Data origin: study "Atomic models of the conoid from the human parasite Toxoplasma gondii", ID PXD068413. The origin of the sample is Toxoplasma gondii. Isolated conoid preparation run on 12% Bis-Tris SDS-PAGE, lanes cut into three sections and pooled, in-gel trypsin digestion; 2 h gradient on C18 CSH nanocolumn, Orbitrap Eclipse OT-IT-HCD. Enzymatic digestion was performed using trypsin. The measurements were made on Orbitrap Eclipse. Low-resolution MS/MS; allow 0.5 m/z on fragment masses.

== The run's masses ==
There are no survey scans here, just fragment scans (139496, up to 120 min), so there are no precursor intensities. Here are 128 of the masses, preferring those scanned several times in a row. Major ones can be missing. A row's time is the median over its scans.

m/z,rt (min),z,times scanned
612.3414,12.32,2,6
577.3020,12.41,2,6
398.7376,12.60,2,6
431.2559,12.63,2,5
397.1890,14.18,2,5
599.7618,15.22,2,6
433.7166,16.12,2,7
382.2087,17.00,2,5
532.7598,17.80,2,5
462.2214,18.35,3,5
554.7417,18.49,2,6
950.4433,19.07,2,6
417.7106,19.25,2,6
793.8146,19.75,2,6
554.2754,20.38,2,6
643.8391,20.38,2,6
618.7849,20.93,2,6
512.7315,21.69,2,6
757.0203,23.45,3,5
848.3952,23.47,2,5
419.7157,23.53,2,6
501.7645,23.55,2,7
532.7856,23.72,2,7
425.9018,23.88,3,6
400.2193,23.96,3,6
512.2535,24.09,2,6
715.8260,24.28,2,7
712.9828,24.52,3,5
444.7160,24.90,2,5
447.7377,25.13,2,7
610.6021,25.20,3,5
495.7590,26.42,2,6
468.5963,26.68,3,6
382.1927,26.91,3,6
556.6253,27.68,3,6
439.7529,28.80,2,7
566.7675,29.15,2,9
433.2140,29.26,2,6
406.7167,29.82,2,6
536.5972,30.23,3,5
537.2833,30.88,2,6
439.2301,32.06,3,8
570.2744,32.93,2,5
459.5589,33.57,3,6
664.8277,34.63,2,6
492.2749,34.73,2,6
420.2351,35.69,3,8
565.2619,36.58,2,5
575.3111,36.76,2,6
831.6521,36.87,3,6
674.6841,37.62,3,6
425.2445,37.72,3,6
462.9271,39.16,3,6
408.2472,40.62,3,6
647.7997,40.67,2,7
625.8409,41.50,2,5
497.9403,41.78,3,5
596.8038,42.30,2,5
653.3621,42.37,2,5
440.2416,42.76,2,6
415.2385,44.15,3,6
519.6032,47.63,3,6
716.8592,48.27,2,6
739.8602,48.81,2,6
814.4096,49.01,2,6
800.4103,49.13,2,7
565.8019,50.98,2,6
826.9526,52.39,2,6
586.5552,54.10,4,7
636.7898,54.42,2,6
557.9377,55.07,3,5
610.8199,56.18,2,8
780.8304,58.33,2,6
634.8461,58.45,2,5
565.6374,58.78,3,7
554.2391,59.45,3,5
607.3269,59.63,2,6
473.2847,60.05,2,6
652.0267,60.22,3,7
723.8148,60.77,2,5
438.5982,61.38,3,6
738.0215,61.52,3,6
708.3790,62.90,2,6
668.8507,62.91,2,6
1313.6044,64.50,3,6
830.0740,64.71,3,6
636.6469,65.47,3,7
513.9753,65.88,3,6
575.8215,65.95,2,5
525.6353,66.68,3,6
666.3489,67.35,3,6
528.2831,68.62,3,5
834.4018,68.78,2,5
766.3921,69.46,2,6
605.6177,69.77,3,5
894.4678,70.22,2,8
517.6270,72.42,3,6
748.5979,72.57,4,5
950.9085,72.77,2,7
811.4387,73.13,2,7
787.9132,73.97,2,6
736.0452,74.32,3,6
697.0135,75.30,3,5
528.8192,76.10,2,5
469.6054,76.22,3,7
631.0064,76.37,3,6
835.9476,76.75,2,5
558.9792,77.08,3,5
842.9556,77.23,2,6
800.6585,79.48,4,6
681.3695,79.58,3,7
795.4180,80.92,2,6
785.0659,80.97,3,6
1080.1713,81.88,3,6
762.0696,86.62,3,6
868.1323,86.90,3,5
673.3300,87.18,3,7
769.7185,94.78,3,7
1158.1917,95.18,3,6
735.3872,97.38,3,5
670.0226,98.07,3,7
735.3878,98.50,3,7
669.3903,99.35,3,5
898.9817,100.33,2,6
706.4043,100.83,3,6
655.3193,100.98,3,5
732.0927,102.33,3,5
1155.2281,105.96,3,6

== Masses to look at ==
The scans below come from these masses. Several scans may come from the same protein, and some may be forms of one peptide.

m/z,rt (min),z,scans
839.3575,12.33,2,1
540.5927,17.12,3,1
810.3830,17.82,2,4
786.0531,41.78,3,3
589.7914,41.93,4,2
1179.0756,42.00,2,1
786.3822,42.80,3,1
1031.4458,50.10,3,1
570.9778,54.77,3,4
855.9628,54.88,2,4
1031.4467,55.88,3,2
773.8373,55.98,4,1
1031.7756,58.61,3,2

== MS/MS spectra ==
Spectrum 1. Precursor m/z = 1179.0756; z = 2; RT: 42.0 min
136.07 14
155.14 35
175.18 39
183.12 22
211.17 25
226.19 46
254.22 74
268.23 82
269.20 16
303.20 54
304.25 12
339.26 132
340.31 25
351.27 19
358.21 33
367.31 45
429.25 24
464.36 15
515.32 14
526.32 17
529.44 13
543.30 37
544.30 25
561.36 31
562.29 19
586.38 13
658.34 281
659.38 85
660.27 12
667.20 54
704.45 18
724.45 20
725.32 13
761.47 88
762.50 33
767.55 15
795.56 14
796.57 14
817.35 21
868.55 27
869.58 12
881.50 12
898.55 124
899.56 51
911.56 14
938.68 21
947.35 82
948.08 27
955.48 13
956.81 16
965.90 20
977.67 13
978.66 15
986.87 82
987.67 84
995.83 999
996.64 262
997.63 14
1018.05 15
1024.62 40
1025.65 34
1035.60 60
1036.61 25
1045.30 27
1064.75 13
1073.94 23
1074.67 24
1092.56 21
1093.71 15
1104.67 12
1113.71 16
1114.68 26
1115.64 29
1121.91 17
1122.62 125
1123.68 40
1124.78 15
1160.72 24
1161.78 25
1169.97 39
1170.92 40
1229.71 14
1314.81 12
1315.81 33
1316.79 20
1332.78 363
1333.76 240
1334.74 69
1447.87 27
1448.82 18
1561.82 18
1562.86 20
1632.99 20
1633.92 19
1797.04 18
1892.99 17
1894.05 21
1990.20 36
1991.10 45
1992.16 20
Proposed sequence: LPGVPPYANDPISHHGGSQEQR via the M+1 peak, medium, 65%; else LPGVPPYAN(deam)DPISHHGGSQEQR, very low, 20%; else LPGVPPYANDPISHHGGSQ(deam)EQR, very low, 10%; else LPGVPPYANDPISHHGGSQEQ(deam)R, very low, 5%
From: Uncharacterized protein (TGME49_201760, A0A125YUC9)
Ions assigned for the first candidate: 995.83: y18++ | 1332.78: y12 | 1333.76: y12 13C | 339.26: a4 | 1122.62: y10 | 898.55: y8 | 761.47: y7 | 986.87: y18-H2O++ | 947.35: y17++ | 268.23: b3 | 1035.60: y9 | 303.20: y2 | 899.56: y8 13C | 367.31: b4 | 1024.62: b10 | 1123.68: y10 13C | 175.18: y1 | 1315.81: y12-NH3 | 762.50: y7 13C | 561.36: b6 | 1045.30: y19++ | 1447.87: y13 | 211.17: b2 | 1036.61: y9 13C | 183.12: a2 | 1632.99: y15 | 1316.79: y12-NH3 13C | 1633.92: y15 13C | 704.45: y6 | 1448.82: y13 13C | 795.56: b8

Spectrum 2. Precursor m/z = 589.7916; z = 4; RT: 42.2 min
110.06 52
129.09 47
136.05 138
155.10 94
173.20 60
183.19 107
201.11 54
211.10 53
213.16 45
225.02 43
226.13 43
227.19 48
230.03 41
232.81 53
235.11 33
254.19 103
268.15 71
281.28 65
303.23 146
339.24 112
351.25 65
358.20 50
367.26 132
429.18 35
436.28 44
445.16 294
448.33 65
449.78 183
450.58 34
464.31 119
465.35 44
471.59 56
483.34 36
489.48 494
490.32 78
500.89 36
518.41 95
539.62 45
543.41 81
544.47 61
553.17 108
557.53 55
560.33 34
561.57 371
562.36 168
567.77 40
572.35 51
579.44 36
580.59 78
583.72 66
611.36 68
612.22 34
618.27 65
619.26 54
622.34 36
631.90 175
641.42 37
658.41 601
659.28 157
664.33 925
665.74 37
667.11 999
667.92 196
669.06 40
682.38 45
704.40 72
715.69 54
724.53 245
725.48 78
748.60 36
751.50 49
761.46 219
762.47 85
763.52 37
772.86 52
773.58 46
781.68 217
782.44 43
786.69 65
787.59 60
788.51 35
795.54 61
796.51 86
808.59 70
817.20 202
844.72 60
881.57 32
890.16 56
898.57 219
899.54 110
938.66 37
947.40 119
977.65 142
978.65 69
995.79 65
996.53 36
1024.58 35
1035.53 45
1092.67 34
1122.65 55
Proposed sequence: LPGVPPYANDPISHHGGSQEQR, high, 99%
From: Uncharacterized protein (TGME49_201760, A0A125YUC9)
Ions assigned: 667.11: y12++ | 664.33: y18+++ | 561.57: b11++ or b6 | 445.16: y12+++ | 724.53: b7 or y13++ | 898.57: y8 or y16++ | 761.46: y7 | 781.68: y14++ | 817.20: y15++ | 449.78: y8++ | 631.90: y17+++ | 303.23: y2 | 136.05: imm Y | 367.26: b4 | 947.40: y17++ | 464.31: b5 | 339.24: a4 | 183.19: a2 | 518.41: y9++ | 762.47: y7 13C | 543.41: b6-H2O or y4-NH3 | 704.40: y6 | 268.15: b3 | 795.54: b8 | 1122.65: y10 | 211.10: b2 | 110.06: imm H | 1035.53: y9 | 465.35: b5 13C | 1024.58: b10 | 560.33: y4

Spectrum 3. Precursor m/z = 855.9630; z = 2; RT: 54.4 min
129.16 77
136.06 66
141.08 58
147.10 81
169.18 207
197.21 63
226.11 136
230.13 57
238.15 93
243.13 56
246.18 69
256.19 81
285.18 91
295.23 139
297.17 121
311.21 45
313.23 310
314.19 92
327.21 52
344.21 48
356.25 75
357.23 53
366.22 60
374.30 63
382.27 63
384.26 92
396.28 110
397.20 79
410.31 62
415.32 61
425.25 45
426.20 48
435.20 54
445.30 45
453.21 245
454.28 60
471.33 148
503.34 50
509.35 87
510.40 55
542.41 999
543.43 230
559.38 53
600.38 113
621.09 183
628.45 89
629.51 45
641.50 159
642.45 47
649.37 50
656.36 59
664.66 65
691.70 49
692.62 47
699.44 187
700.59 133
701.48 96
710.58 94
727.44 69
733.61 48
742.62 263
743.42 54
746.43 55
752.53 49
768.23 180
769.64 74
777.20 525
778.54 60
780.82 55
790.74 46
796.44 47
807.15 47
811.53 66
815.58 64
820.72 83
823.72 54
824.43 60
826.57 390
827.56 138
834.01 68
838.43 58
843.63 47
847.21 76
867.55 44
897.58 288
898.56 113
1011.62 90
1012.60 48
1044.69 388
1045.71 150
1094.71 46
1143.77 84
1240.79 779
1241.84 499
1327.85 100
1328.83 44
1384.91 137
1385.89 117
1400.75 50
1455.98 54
Proposed sequence: ASPAGSPVFAGQVPAQVK, high, 99%
From: Uncharacterized protein (TGME49_201760, A0A125YUC9)
Ions assigned: 542.41: y5 | 1240.79: y12 | 777.20: y16++ | 1241.84: y12 13C | 826.57: y8 | 1044.69: y10 | 897.58: y9 | 453.21: b6-H2O | 543.43: y5 13C | 621.09: y12++ | 768.23: y16-H2O++ | 641.50: y6 | 1045.71: y10 13C | 471.33: b6 | 827.56: y8 13C | 1384.91: y14 | 1385.89: y14 13C | 898.56: y9 13C | 1327.85: y13 | 238.15: b3-H2O | 384.26: b5 | 1143.77: y11 | 820.72: y17++ | 256.19: b3 | 147.10: y1 | 129.16: y1-H2O | 847.21: parent-H2O++ | 769.64: y7 | 246.18: y2 | 374.30: y3 | 366.22: b5-H2O | 141.08: b2-H2O | 1455.98: y15 | 327.21: b4 | 649.37: b8-H2O | 752.53: y7-NH3 | 642.45: y6 13C | 796.44: b9-H2O | 445.30: y4 | 867.55: b10-H2O | 1328.83: y13 13C

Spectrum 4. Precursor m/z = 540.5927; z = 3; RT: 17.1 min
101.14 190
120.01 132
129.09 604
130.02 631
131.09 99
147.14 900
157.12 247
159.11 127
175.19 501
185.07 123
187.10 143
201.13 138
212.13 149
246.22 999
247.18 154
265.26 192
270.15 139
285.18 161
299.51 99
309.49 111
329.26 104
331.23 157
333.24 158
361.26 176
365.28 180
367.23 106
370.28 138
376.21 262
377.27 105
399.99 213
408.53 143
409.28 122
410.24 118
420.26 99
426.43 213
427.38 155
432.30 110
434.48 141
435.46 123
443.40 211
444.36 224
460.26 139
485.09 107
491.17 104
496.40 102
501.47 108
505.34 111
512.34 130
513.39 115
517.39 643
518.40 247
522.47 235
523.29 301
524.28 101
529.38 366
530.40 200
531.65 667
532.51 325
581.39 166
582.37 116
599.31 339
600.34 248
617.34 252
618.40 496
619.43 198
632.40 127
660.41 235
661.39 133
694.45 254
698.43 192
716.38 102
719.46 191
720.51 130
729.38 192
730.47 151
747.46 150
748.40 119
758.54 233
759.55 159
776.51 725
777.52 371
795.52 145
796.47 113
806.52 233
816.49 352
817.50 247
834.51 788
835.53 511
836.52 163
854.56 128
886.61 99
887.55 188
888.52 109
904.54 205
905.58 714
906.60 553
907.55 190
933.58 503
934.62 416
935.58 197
Proposed sequence: NPSGSSSVQGTTGVDAR, high, 99%
From: Uncharacterized protein (TGME49_201760, A0A125YUC9)
Ions assigned: 246.22: y2 | 776.51: y8 | 517.39: y5 | 175.19: y1 | 618.40: y6 | 777.52: y8 13C | 599.31: b7-H2O | 617.34: b7 | 518.40: y5 13C | 904.54: y9 | 619.43: y6 13C | 698.43: b8-H2O | 719.46: y7 | 361.26: y3 | 212.13: b2 | 460.26: y4 | 716.38: b8

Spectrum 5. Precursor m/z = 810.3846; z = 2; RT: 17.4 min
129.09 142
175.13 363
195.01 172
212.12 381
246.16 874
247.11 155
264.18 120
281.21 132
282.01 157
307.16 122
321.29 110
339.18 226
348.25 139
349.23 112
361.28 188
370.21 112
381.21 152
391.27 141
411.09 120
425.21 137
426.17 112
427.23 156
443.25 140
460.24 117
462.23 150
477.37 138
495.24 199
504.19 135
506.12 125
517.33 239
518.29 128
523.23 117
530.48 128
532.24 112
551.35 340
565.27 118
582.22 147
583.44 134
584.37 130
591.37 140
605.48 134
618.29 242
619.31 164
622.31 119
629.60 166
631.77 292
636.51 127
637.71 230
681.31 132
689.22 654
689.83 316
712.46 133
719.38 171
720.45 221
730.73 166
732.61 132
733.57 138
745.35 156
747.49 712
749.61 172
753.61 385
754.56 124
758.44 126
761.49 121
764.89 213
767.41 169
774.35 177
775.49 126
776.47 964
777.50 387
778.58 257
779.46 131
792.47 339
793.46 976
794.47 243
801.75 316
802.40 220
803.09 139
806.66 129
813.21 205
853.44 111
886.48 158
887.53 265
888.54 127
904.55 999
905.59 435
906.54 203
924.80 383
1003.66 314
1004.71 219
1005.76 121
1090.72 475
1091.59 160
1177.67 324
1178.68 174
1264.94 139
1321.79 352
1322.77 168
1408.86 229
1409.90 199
The same neutral mass as scan 4, in a different charge state and at about the same time. The peaks in common include that scan's y2, y3, y4, y5, y6, y7, y8 and y9.
Proposed sequence: NPSGSSSVQGTTGVDAR, high, 99%
From: Uncharacterized protein (TGME49_201760, A0A125YUC9)
Ions assigned: 904.55: y9 | 776.47: y8 | 246.16: y2 | 1090.72: y11 | 905.59: y9 13C | 777.50: y8 13C | 753.61: y16++ | 212.12: b2 | 175.13: y1 | 1321.79: y14 | 1177.67: y12 | 801.75: parent-H2O++ | 1003.66: y10 | 887.53: y9-NH3 | 618.29: y6 | 517.33: y5 | 1408.86: y15 | 339.18: b4-NH3 | 1004.71: y10 13C | 1409.90: y15 13C | 361.28: y3 | 1178.68: y12 13C | 195.01: b2-NH3 | 719.38: y7 | 1322.77: y14 13C | 1091.59: y11 13C | 886.48: y9-H2O | 443.25: b5 | 425.21: b5-H2O | 281.21: b3-H2O | 530.48: b6 | 888.54: y9-NH3 13C | 758.44: y8-H2O | 460.24: y4

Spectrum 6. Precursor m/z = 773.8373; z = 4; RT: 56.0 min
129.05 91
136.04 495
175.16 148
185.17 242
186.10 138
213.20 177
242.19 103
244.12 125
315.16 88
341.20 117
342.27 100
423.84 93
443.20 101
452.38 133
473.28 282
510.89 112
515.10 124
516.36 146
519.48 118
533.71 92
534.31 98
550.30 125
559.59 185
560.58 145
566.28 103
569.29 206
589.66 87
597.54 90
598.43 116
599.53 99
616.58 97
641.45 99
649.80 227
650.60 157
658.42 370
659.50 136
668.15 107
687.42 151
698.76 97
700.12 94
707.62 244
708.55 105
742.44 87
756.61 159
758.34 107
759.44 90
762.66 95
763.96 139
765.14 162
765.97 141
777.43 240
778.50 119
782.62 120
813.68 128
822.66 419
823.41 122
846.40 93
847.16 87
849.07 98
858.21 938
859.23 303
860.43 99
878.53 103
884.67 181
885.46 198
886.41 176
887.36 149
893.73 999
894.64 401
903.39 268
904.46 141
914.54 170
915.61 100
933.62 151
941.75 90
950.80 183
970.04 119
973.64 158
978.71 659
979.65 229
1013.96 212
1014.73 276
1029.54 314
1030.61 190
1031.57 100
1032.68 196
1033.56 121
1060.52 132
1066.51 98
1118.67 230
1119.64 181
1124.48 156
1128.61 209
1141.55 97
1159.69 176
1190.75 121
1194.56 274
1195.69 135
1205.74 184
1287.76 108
Proposed sequence: QEGGEC(cam)GQGYAGIAATEDGLVDHGNSQTDR, high, 99%
From: Uncharacterized protein (TGME49_201760, A0A125YUC9)
Ions assigned: 893.73: y17++ | 858.21: y16++ | 978.71: y19++ | 136.04: imm Y | 822.66: y15++ | 1029.54: y9 | 473.28: a5 | 1194.56: b12 | 903.39: b9 | 777.43: y7 | 1013.96: y20++ | 1128.61: y10 | 1032.68: b21++ | 1030.61: y9 13C | 914.54: y8 | 175.16: y1 | 904.46: b9 13C | 1195.69: b12 13C | 778.50: y7 13C | 519.48: y4 | 1287.76: b26++ or y25-H2O++ | 915.61: y8 13C | 1066.51: b10 | 846.40: b8 | 315.16: b3

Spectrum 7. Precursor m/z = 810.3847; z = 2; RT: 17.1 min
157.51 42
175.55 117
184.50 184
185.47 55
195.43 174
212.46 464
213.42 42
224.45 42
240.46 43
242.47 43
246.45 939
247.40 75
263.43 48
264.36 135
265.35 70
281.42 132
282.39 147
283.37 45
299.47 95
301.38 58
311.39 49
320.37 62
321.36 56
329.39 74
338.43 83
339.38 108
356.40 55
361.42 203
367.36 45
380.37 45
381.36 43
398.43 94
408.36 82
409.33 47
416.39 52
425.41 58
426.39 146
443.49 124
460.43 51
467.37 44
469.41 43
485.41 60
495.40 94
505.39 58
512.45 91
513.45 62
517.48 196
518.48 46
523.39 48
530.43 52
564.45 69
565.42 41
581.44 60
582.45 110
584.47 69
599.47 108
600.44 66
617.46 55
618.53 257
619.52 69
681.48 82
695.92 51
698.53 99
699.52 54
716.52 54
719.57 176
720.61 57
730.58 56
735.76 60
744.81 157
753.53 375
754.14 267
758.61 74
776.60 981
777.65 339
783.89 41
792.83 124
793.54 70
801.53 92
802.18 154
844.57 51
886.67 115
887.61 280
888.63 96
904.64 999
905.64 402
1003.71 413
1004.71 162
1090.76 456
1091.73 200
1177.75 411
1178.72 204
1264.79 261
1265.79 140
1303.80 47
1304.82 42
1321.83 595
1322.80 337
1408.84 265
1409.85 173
Same precursor as scan 5 and at about the same time. Recurring here: that scan's y8, y9, y10, y11, y12, y14, y15 and y16++.
Proposed sequence: NPSGSSSVQGTTGVDAR, high, 99%
From: Uncharacterized protein (TGME49_201760, A0A125YUC9)
Ions assigned: 904.64: y9 | 776.60: y8 | 246.45: y2 | 1321.83: y14 | 212.46: b2 | 1090.76: y11 | 1003.71: y10 | 1177.75: y12 | 905.64: y9 13C | 753.53: y16++ | 777.65: y8 13C | 1322.80: y14 13C | 887.61: y9-NH3 | 1408.84: y15 | 1264.79: y13 | 618.53: y6 | 1178.72: y12 13C | 361.42: y3 | 1091.73: y11 13C | 517.48: y5 | 719.57: y7 | 1409.85: y15 13C | 1004.71: y10 13C | 282.39: b3-NH3 | 426.39: b5-NH3 | 1265.79: y13 13C | 281.42: b3-H2O | 443.49: b5 or y4-NH3 | 886.67: y9-H2O | 599.47: b7-H2O | 339.38: b4-NH3 | 698.53: b8-H2O | 888.63: y9-NH3 13C | 299.47: b3 | 801.53: parent-H2O++ | 512.45: b6-H2O | 338.43: b4-H2O | 758.61: y8-H2O | 619.52: y6 13C | 425.41: b5-H2O | 720.61: y7 13C | 617.46: b7 | 356.40: b4 | 716.52: b8 | 530.43: b6 | 460.43: y4 | 844.57: b9 | 1303.80: y14-H2O | 518.48: y5 13C

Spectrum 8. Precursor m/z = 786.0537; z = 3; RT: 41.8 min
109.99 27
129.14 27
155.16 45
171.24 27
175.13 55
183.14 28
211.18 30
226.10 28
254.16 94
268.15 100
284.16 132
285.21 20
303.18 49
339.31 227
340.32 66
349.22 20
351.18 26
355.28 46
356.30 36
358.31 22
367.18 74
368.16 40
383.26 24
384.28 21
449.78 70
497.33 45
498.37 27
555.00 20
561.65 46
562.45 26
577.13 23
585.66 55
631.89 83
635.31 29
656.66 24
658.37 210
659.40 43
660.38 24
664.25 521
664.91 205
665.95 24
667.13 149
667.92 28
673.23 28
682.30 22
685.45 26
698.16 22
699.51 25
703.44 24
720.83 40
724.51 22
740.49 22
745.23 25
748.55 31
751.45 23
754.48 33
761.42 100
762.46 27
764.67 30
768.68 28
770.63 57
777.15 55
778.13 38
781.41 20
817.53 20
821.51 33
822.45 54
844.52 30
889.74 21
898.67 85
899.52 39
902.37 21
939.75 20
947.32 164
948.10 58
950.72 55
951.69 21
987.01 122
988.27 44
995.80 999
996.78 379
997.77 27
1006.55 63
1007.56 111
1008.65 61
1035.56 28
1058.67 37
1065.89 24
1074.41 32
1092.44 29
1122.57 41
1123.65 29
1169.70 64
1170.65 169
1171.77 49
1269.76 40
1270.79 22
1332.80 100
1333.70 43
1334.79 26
Same neutral mass as scan 2, in a different charge state and at about the same time. Recurring here: scan 2's y7, y9, y10, y12++, y14++, y17++, y17+++ and y18+++.
Proposed sequence: LPGVPPYANDPISHHGGSQEQR, high, 99%
From: Uncharacterized protein (TGME49_201760, A0A125YUC9)
Ions assigned: 995.80: y18++ | 664.25: y18+++ | 339.31: a4 | 947.32: y17++ | 667.13: y12++ | 1007.56: b10-NH3 | 1332.80: y12 | 268.15: b3 | 761.42: y7 | 898.67: y16++ or y8 | 631.89: y17+++ | 367.18: b4 | 1006.55: b10-H2O | 1008.65: b10-NH3 13C | 175.13: y1 | 303.18: y2 | 1333.70: y12 13C | 1122.57: y10 | 211.18: b2 | 1123.65: y10 13C | 1035.56: y9 | 762.46: y7 13C | 109.99: imm H | 781.41: y14++

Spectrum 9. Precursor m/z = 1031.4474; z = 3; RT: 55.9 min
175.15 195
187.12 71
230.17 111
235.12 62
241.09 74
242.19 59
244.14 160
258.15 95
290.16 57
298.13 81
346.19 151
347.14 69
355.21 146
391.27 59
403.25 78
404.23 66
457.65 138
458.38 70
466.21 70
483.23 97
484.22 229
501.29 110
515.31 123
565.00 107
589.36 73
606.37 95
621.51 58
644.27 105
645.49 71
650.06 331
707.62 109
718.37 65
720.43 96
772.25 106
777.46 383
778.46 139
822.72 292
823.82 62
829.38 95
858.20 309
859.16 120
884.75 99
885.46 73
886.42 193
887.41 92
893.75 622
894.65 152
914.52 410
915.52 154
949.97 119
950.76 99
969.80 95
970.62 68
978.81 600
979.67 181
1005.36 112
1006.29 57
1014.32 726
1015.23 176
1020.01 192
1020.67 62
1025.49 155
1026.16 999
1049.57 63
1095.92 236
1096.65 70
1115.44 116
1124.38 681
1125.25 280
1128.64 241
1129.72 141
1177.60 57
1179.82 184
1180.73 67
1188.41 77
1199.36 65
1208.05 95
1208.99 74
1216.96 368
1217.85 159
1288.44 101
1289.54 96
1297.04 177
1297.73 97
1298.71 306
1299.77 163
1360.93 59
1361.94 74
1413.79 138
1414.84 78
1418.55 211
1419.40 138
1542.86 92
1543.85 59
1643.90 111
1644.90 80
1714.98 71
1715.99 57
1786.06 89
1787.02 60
The same neutral mass as scan 6, in a different charge state and at about the same time. Recurring here: that scan's y7, y8, y10, y15++, y16++, y17++, y19++ and y20++.
Proposed sequence: QEGGEC(cam)GQGYAGIAATEDGLVDHGNSQTDR, high, 99%
From: Uncharacterized protein (TGME49_201760, A0A125YUC9)
Ions assigned: 1014.32: y20++ | 1124.38: y22++ | 893.75: y17++ | 978.81: y19++ | 914.52: y8 | 777.46: y7 | 1216.96: y24++ | 650.06: y12++ | 858.20: y16++ | 1298.71: y12 | 822.72: y15++ | 1128.64: y10 | 1095.92: y21++ | 484.22: b5-NH3 | 1418.55: y28++ | 175.15: y1 | 886.42: b9-NH3 | 1297.04: y25++ | 1299.77: y12 13C | 1025.49: parent-H2O+++ | 915.52: y8 13C | 355.21: b4-NH3 | 1129.72: y10 13C | 778.46: y7 13C | 1413.79: y13 | 515.31: y9++ | 949.97: y18++ | 1643.90: y15 | 230.17: a2 | 501.29: b5 | 707.62: y13++ | 565.00: y10++ | 644.27: b6-NH3 | 483.23: b5-H2O | 720.43: y6 | 258.15: b2 | 606.37: y5 | 829.38: b8-NH3 | 887.41: b9-NH3 13C | 1542.86: y14 | 298.13: b3-NH3 | 1644.90: y15 13C | 1414.84: y13 13C | 1188.41: y23++ | 241.09: b2-NH3 | 589.36: y5-NH3 | 885.46: b9-H2O | 1714.98: y16 | 718.37: b7 | 1543.85: y14 13C | 391.27: y3 | 621.51: y11++ | 290.16: y2 | 1177.60: b12-NH3 | 1715.99: y16 13C

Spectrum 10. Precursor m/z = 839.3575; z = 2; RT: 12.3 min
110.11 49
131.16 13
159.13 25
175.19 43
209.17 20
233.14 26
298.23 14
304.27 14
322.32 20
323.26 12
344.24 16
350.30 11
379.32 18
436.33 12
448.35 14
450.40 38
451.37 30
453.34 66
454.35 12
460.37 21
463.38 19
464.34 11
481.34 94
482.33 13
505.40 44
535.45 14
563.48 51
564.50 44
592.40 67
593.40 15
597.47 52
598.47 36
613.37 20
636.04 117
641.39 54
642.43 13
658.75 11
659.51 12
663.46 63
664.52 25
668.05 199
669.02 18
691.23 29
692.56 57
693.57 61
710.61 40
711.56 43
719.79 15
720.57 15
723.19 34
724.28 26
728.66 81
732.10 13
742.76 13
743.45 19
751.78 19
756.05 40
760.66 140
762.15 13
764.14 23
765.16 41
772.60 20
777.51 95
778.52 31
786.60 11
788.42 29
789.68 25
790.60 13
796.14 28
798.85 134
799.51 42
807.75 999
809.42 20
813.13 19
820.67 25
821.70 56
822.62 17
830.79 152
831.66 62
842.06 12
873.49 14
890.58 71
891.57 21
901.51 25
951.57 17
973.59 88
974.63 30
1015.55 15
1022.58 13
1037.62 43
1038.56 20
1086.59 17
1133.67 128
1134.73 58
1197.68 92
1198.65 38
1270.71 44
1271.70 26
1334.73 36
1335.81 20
Proposed sequence: SAGQHC(cam)M(ox)LNASGGSER, high, 99%
From: Uncharacterized protein (TGME49_201760, A0A125YUC9)
Ions assigned: 668.05: y12++ | 830.79: parent-H2O++ | 760.66: y14++ | 777.51: y8 | 481.34: b5 | 1197.68: y11 | 890.58: y9 | 592.40: y6 | 453.34: a5 | 663.46: y7 | 641.39: b6 | 110.11: imm H | 1270.71: b13-NH3 | 505.40: y5 | 1037.62: y10 | 175.19: y1 | 1198.65: y11 13C | 1334.73: y12 | 778.52: y8 13C | 788.42: b7 | 796.14: y15++ | 1271.70: b13-NH3 13C | 901.51: b8 | 159.13: b2 | 664.52: y7 13C | 891.57: y9 13C | 1038.56: y10 13C | 613.37: a6 | 1335.81: y12 13C | 593.40: y6 13C | 642.43: b6 13C | 482.33: b5 13C

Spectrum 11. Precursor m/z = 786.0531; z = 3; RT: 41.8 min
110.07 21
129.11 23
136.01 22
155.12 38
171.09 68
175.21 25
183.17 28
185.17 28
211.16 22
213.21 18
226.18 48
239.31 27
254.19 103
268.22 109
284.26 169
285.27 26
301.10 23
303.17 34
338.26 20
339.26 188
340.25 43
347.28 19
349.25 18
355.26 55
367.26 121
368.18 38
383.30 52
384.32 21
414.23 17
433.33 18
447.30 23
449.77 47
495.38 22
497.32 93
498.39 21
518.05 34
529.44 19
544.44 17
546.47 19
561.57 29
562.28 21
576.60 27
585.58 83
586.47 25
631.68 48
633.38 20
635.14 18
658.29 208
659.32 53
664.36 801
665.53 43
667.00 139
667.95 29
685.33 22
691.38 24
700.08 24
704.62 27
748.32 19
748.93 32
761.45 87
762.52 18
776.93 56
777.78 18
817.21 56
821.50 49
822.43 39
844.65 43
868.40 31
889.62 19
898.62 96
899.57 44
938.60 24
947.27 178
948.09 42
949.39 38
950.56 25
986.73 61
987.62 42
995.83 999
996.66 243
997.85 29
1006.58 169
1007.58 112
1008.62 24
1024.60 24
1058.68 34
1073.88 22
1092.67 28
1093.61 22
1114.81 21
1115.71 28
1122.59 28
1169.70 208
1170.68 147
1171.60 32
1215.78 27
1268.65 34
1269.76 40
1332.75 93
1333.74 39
Same neutral mass as scan 2, in a different charge state and at about the same time. Shared peaks include scan 2's b10, y2, y7, y8++, y10, y12++, y17++ and y18+++.
Proposed sequence: LPGVPPYANDPISHHGGSQEQR, high, 99%
From: Uncharacterized protein (TGME49_201760, A0A125YUC9)
Ions assigned: 995.83: y18++ | 664.36: y18+++ | 339.26: a4 | 947.27: y17++ | 1006.58: b10-H2O | 667.00: y12++ | 367.26: b4 | 268.22: b3 | 898.62: y16++ or y8 | 1332.75: y12 | 761.45: y7 | 449.77: y8++ | 1333.74: y12 13C | 368.18: b4 13C | 303.17: y2 | 183.17: a2 | 1122.59: y10 | 175.21: y1 | 1024.60: b10 | 211.16: b2 | 110.07: imm H | 762.52: y7 13C

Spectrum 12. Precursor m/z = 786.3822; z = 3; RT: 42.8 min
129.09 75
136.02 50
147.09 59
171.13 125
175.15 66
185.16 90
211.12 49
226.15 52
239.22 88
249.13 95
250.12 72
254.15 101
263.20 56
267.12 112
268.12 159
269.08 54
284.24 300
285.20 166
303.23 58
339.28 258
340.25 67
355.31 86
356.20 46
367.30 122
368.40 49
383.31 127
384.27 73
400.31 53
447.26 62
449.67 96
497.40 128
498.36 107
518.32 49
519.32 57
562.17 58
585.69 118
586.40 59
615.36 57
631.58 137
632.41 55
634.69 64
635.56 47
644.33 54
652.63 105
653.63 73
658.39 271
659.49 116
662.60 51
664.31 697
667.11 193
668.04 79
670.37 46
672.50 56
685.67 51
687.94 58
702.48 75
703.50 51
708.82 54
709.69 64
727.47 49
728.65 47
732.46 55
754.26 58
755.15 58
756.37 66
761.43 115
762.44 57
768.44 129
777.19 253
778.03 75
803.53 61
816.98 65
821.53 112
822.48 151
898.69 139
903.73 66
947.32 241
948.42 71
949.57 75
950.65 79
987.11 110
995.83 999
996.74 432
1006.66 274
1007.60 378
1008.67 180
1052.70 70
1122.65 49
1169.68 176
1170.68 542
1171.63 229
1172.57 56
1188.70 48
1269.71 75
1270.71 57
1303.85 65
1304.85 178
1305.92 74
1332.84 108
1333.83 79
Against scan 8, the neutral mass is about 0.99 Da heavier. Recurring here: that scan's y1, y2, y7, y12, y12++, y17++, y18++ and y18+++.
Proposed sequence: LPGVPPYAN(deam)DPISHHGGSQEQR, medium, 65%
From: Uncharacterized protein (TGME49_201760, A0A125YUC9), if the peptide is right
Ions assigned: 995.83: y18++ | 664.31: y18+++ | 1007.60: b10-H2O | 339.28: a4 | 947.32: y17++ | 667.11: y12++ | 1008.67: b10-H2O 13C | 268.12: b3 | 367.30: b4 | 761.43: y7 | 987.11: y18-H2O++ | 1332.84: y12 | 449.67: y8++ | 1333.83: y12 13C | 175.15: y1 | 303.23: y2 | 762.44: y7 13C | 136.02: imm Y | 211.12: b2

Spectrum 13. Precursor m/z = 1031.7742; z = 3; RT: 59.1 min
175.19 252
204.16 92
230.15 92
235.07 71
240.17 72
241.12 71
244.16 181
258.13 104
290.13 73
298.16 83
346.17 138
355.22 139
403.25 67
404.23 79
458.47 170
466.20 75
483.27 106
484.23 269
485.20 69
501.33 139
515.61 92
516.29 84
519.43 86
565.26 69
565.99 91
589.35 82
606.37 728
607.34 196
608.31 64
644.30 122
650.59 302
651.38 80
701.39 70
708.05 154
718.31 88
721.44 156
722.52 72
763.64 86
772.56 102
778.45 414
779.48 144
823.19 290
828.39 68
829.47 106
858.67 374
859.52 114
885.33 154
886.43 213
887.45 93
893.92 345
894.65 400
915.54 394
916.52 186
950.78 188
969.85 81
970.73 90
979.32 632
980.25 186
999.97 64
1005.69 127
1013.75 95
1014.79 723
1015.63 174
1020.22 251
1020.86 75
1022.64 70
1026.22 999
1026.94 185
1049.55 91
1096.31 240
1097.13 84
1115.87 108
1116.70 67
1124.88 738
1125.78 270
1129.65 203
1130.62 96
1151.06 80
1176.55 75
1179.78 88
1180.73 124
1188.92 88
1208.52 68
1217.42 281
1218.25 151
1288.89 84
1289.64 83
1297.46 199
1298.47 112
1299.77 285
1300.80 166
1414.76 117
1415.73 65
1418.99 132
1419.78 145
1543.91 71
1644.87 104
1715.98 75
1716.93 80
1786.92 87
Against scan 9, the neutral mass is about 0.98 Da heavier. The peaks in common include that scan's y15++, y16++, y17++, y20++, y21++, y24++, y25++ and y28++.
Proposed sequence: QEGGEC(cam)GQGYAGIAATEDGLVDHGN(deam)SQTDR, fairly high, 95%
From: Uncharacterized protein (TGME49_201760, A0A125YUC9)
Ions assigned: 1026.22: parent-H2O+++ | 1124.88: y22++ | 606.37: y5 | 1014.79: y20++ | 979.32: y19++ | 778.45: y7 | 915.54: y8 | 858.67: y16++ | 893.92: y17++ | 650.59: y12++ | 823.19: y15++ | 1299.77: y12 | 1217.42: y24++ | 484.23: b5-NH3 | 175.19: y1 | 1096.31: y21++ | 886.43: b9-NH3 | 1129.65: y10 | 1297.46: y25++ | 607.34: y5 13C | 950.78: y18++ | 916.52: y8 13C | 458.47: y8++ | 1300.80: y12 13C | 721.44: y6 | 708.05: y13++ | 779.48: y7 13C | 501.33: b5 | 355.22: b4-NH3 | 1418.99: y28++ | 1005.69: y20-H2O++ | 644.30: b6-NH3 | 1414.76: y13 | 829.47: b8-NH3 | 483.27: b5-H2O | 258.13: b2 | 1644.87: y15 | 772.56: y14++ | 1130.62: y10 13C | 887.45: b9-NH3 13C | 230.15: a2 | 1049.55: b10-NH3 | 718.31: b7 | 1188.92: y23++ | 1179.78: y23-H2O++ | 1786.92: y17 | 519.43: y4 | 1289.64: b13-H2O | 298.16: b3-NH3 | 589.35: y5-NH3 | 1716.93: y16 13C | 1176.55: b12-H2O | 1715.98: y16 | 290.13: y2 | 240.17: b2-H2O | 722.52: y6 13C | 1543.91: y14 | 701.39: b7-NH3 | 485.20: b5-NH3 13C | 565.26: y10++ | 828.39: b8-H2O | 1415.73: y13 13C

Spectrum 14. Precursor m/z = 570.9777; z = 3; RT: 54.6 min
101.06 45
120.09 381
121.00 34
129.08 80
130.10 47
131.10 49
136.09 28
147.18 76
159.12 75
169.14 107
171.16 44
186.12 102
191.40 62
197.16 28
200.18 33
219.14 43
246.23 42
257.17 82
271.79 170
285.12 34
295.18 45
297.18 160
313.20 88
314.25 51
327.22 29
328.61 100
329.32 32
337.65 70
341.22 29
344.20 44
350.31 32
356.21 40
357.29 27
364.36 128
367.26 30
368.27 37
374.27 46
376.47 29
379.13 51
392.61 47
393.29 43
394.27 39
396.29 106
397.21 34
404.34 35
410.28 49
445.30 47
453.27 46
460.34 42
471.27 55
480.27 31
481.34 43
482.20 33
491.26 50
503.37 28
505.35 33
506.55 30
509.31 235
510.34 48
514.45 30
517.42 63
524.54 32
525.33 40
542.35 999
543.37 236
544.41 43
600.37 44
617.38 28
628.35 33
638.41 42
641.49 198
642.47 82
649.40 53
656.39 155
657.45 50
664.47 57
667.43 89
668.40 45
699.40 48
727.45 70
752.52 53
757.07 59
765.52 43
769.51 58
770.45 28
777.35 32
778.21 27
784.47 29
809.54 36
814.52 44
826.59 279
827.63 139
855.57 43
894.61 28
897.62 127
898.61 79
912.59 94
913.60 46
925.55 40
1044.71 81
The same neutral mass as scan 3, at another charge and at about the same time. The peaks in common include that scan's y3, y4, y5, y6, y7, y8, y9 and y10.
Proposed sequence: ASPAGSPVFAGQVPAQVK, high, 99%
From: Uncharacterized protein (TGME49_201760, A0A125YUC9)
Ions assigned: 542.35: y5 | 120.09: imm F | 826.59: y8 | 543.37: y5 13C | 641.49: y6 | 271.79: y5++ | 827.63: y8 13C | 897.62: y9 | 667.43: b8 | 642.47: y6 13C | 1044.71: y10 | 898.61: y9 13C | 147.18: y1 | 159.12: b2 | 769.51: y7 | 664.47: y13++ | 471.27: b6 | 752.52: y7-NH3 | 649.40: b8-H2O | 445.30: y4 | 374.27: y3 | 453.27: b6-H2O | 668.40: b8 13C | 814.52: b9 | 246.23: y2 | 809.54: y8-NH3 | 327.22: b4 | 770.45: y7 13C

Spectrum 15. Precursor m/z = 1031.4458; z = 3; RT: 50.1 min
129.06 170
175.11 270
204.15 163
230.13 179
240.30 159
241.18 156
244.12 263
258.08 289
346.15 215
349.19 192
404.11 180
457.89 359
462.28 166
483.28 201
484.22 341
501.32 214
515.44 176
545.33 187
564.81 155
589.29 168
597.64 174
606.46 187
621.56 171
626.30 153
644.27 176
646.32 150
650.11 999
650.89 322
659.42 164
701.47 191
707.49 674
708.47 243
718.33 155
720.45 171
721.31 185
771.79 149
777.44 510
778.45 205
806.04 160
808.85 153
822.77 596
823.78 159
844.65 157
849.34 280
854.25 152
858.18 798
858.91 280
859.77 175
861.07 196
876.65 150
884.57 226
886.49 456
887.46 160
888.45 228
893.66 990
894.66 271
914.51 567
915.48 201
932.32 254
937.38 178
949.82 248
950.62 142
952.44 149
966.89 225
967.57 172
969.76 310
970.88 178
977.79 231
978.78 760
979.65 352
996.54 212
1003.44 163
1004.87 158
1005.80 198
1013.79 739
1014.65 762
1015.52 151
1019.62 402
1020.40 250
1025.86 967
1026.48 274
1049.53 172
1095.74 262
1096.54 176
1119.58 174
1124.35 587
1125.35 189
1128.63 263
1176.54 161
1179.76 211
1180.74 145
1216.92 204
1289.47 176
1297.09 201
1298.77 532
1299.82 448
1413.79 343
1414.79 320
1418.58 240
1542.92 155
The same neutral mass as scan 6, at another charge, but 6 min earlier. The peaks in common include that scan's y7, y8, y10, y15++, y16++, y17++, y19++ and y20++.
Proposed sequence: QEGGEC(cam)GQGYAGIAATEDGLVDHGNSQTDR, high, 99%
From: Uncharacterized protein (TGME49_201760, A0A125YUC9)
Ions assigned: 650.11: y12++ | 893.66: y17++ | 1025.86: parent-H2O+++ | 858.18: y16++ | 978.78: y19++ | 1013.79: y20++ | 707.49: y13++ | 822.77: y15++ | 1124.35: y22++ | 914.51: y8 | 1298.77: y12 | 777.44: y7 | 1299.82: y12 13C | 457.89: y8++ | 1413.79: y13 | 1414.79: y13 13C | 258.08: b2 | 175.11: y1 | 1128.63: y10 | 1095.74: y21++ | 1418.58: y28++ | 501.32: b5 | 778.45: y7 13C | 1216.92: y24++ | 483.28: b5-H2O | 915.48: y8 13C | 606.46: y5 | 230.13: a2 | 644.27: b6-NH3 | 515.44: y9++ | 1119.58: b11-H2O | 1049.53: b10-NH3 | 621.56: y11++ | 720.45: y6 | 1176.54: b12-H2O | 1542.92: y14 | 718.33: b7 | 564.81: y10++

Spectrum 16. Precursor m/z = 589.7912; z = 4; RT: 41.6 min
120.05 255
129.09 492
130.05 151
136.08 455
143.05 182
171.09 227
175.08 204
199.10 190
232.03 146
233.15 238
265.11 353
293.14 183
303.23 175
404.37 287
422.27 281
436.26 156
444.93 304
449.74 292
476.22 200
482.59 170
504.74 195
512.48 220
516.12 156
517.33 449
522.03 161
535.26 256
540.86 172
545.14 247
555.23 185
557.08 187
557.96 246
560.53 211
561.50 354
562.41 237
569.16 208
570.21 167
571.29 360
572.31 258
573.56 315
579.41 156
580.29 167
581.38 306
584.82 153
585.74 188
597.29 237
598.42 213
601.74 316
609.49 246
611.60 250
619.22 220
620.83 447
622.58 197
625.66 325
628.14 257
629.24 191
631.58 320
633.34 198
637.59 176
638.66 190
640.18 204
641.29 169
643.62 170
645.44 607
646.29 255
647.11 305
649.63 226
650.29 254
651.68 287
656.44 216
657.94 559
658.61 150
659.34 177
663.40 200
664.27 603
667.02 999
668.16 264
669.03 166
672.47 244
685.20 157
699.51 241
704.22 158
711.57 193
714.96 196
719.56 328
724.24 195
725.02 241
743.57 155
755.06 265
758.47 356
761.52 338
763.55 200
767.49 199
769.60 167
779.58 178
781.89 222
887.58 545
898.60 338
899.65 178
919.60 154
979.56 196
The same precursor as scan 2. The peaks in common include that scan's y2, y4, y7, y12++ and y18+++.
Proposed sequence: LPGVPPYANDPISHHGGSQEQR, high, 99%
From: Uncharacterized protein (TGME49_201760, A0A125YUC9)
Ions assigned: 667.02: y12++ | 664.27: y18+++ | 136.08: imm Y | 561.50: b6 or b11++ | 898.60: y8 or y16++ | 761.52: y7 | 560.53: y4 | 175.08: y1 | 303.23: y2

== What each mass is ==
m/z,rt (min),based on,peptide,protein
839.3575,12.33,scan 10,SAGQHC(cam)M(ox)LNASGGSER,Uncharacterized protein (A0A125YUC9)
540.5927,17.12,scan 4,NPSGSSSVQGTTGVDAR,Uncharacterized protein (A0A125YUC9)
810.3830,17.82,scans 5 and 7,NPSGSSSVQGTTGVDAR,Uncharacterized protein (A0A125YUC9)
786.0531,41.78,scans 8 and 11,LPGVPPYANDPISHHGGSQEQR,Uncharacterized protein (A0A125YUC9)
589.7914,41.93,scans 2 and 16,LPGVPPYANDPISHHGGSQEQR,Uncharacterized protein (A0A125YUC9)
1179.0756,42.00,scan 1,LPGVPPYANDPISHHGGSQEQR via the M+1 peak (uncertain),Uncharacterized protein (A0A125YUC9)
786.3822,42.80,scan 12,LPGVPPYAN(deam)DPISHHGGSQEQR (uncertain),"Uncharacterized protein (A0A125YUC9), if the peptide is right"
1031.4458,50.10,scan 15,QEGGEC(cam)GQGYAGIAATEDGLVDHGNSQTDR,Uncharacterized protein (A0A125YUC9)
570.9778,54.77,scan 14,ASPAGSPVFAGQVPAQVK,Uncharacterized protein (A0A125YUC9)
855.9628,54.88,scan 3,ASPAGSPVFAGQVPAQVK,Uncharacterized protein (A0A125YUC9)
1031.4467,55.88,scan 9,QEGGEC(cam)GQGYAGIAATEDGLVDHGNSQTDR,Uncharacterized protein (A0A125YUC9)
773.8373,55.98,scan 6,QEGGEC(cam)GQGYAGIAATEDGLVDHGNSQTDR,Uncharacterized protein (A0A125YUC9)
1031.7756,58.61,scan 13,QEGGEC(cam)GQGYAGIAATEDGLVDHGN(deam)SQTDR,Uncharacterized protein (A0A125YUC9)

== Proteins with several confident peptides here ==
- Scans 1, 2, 3, 4, 5, 6, 7, 8, 9, 10, 11, 13, 14, 15 and 16: 5 peptides of Uncharacterized protein (TGME49_201760, A0A125YUC9). These scans cover residues 196-217 and 226-306 of its 336 residues. Scan 12 may belong here too.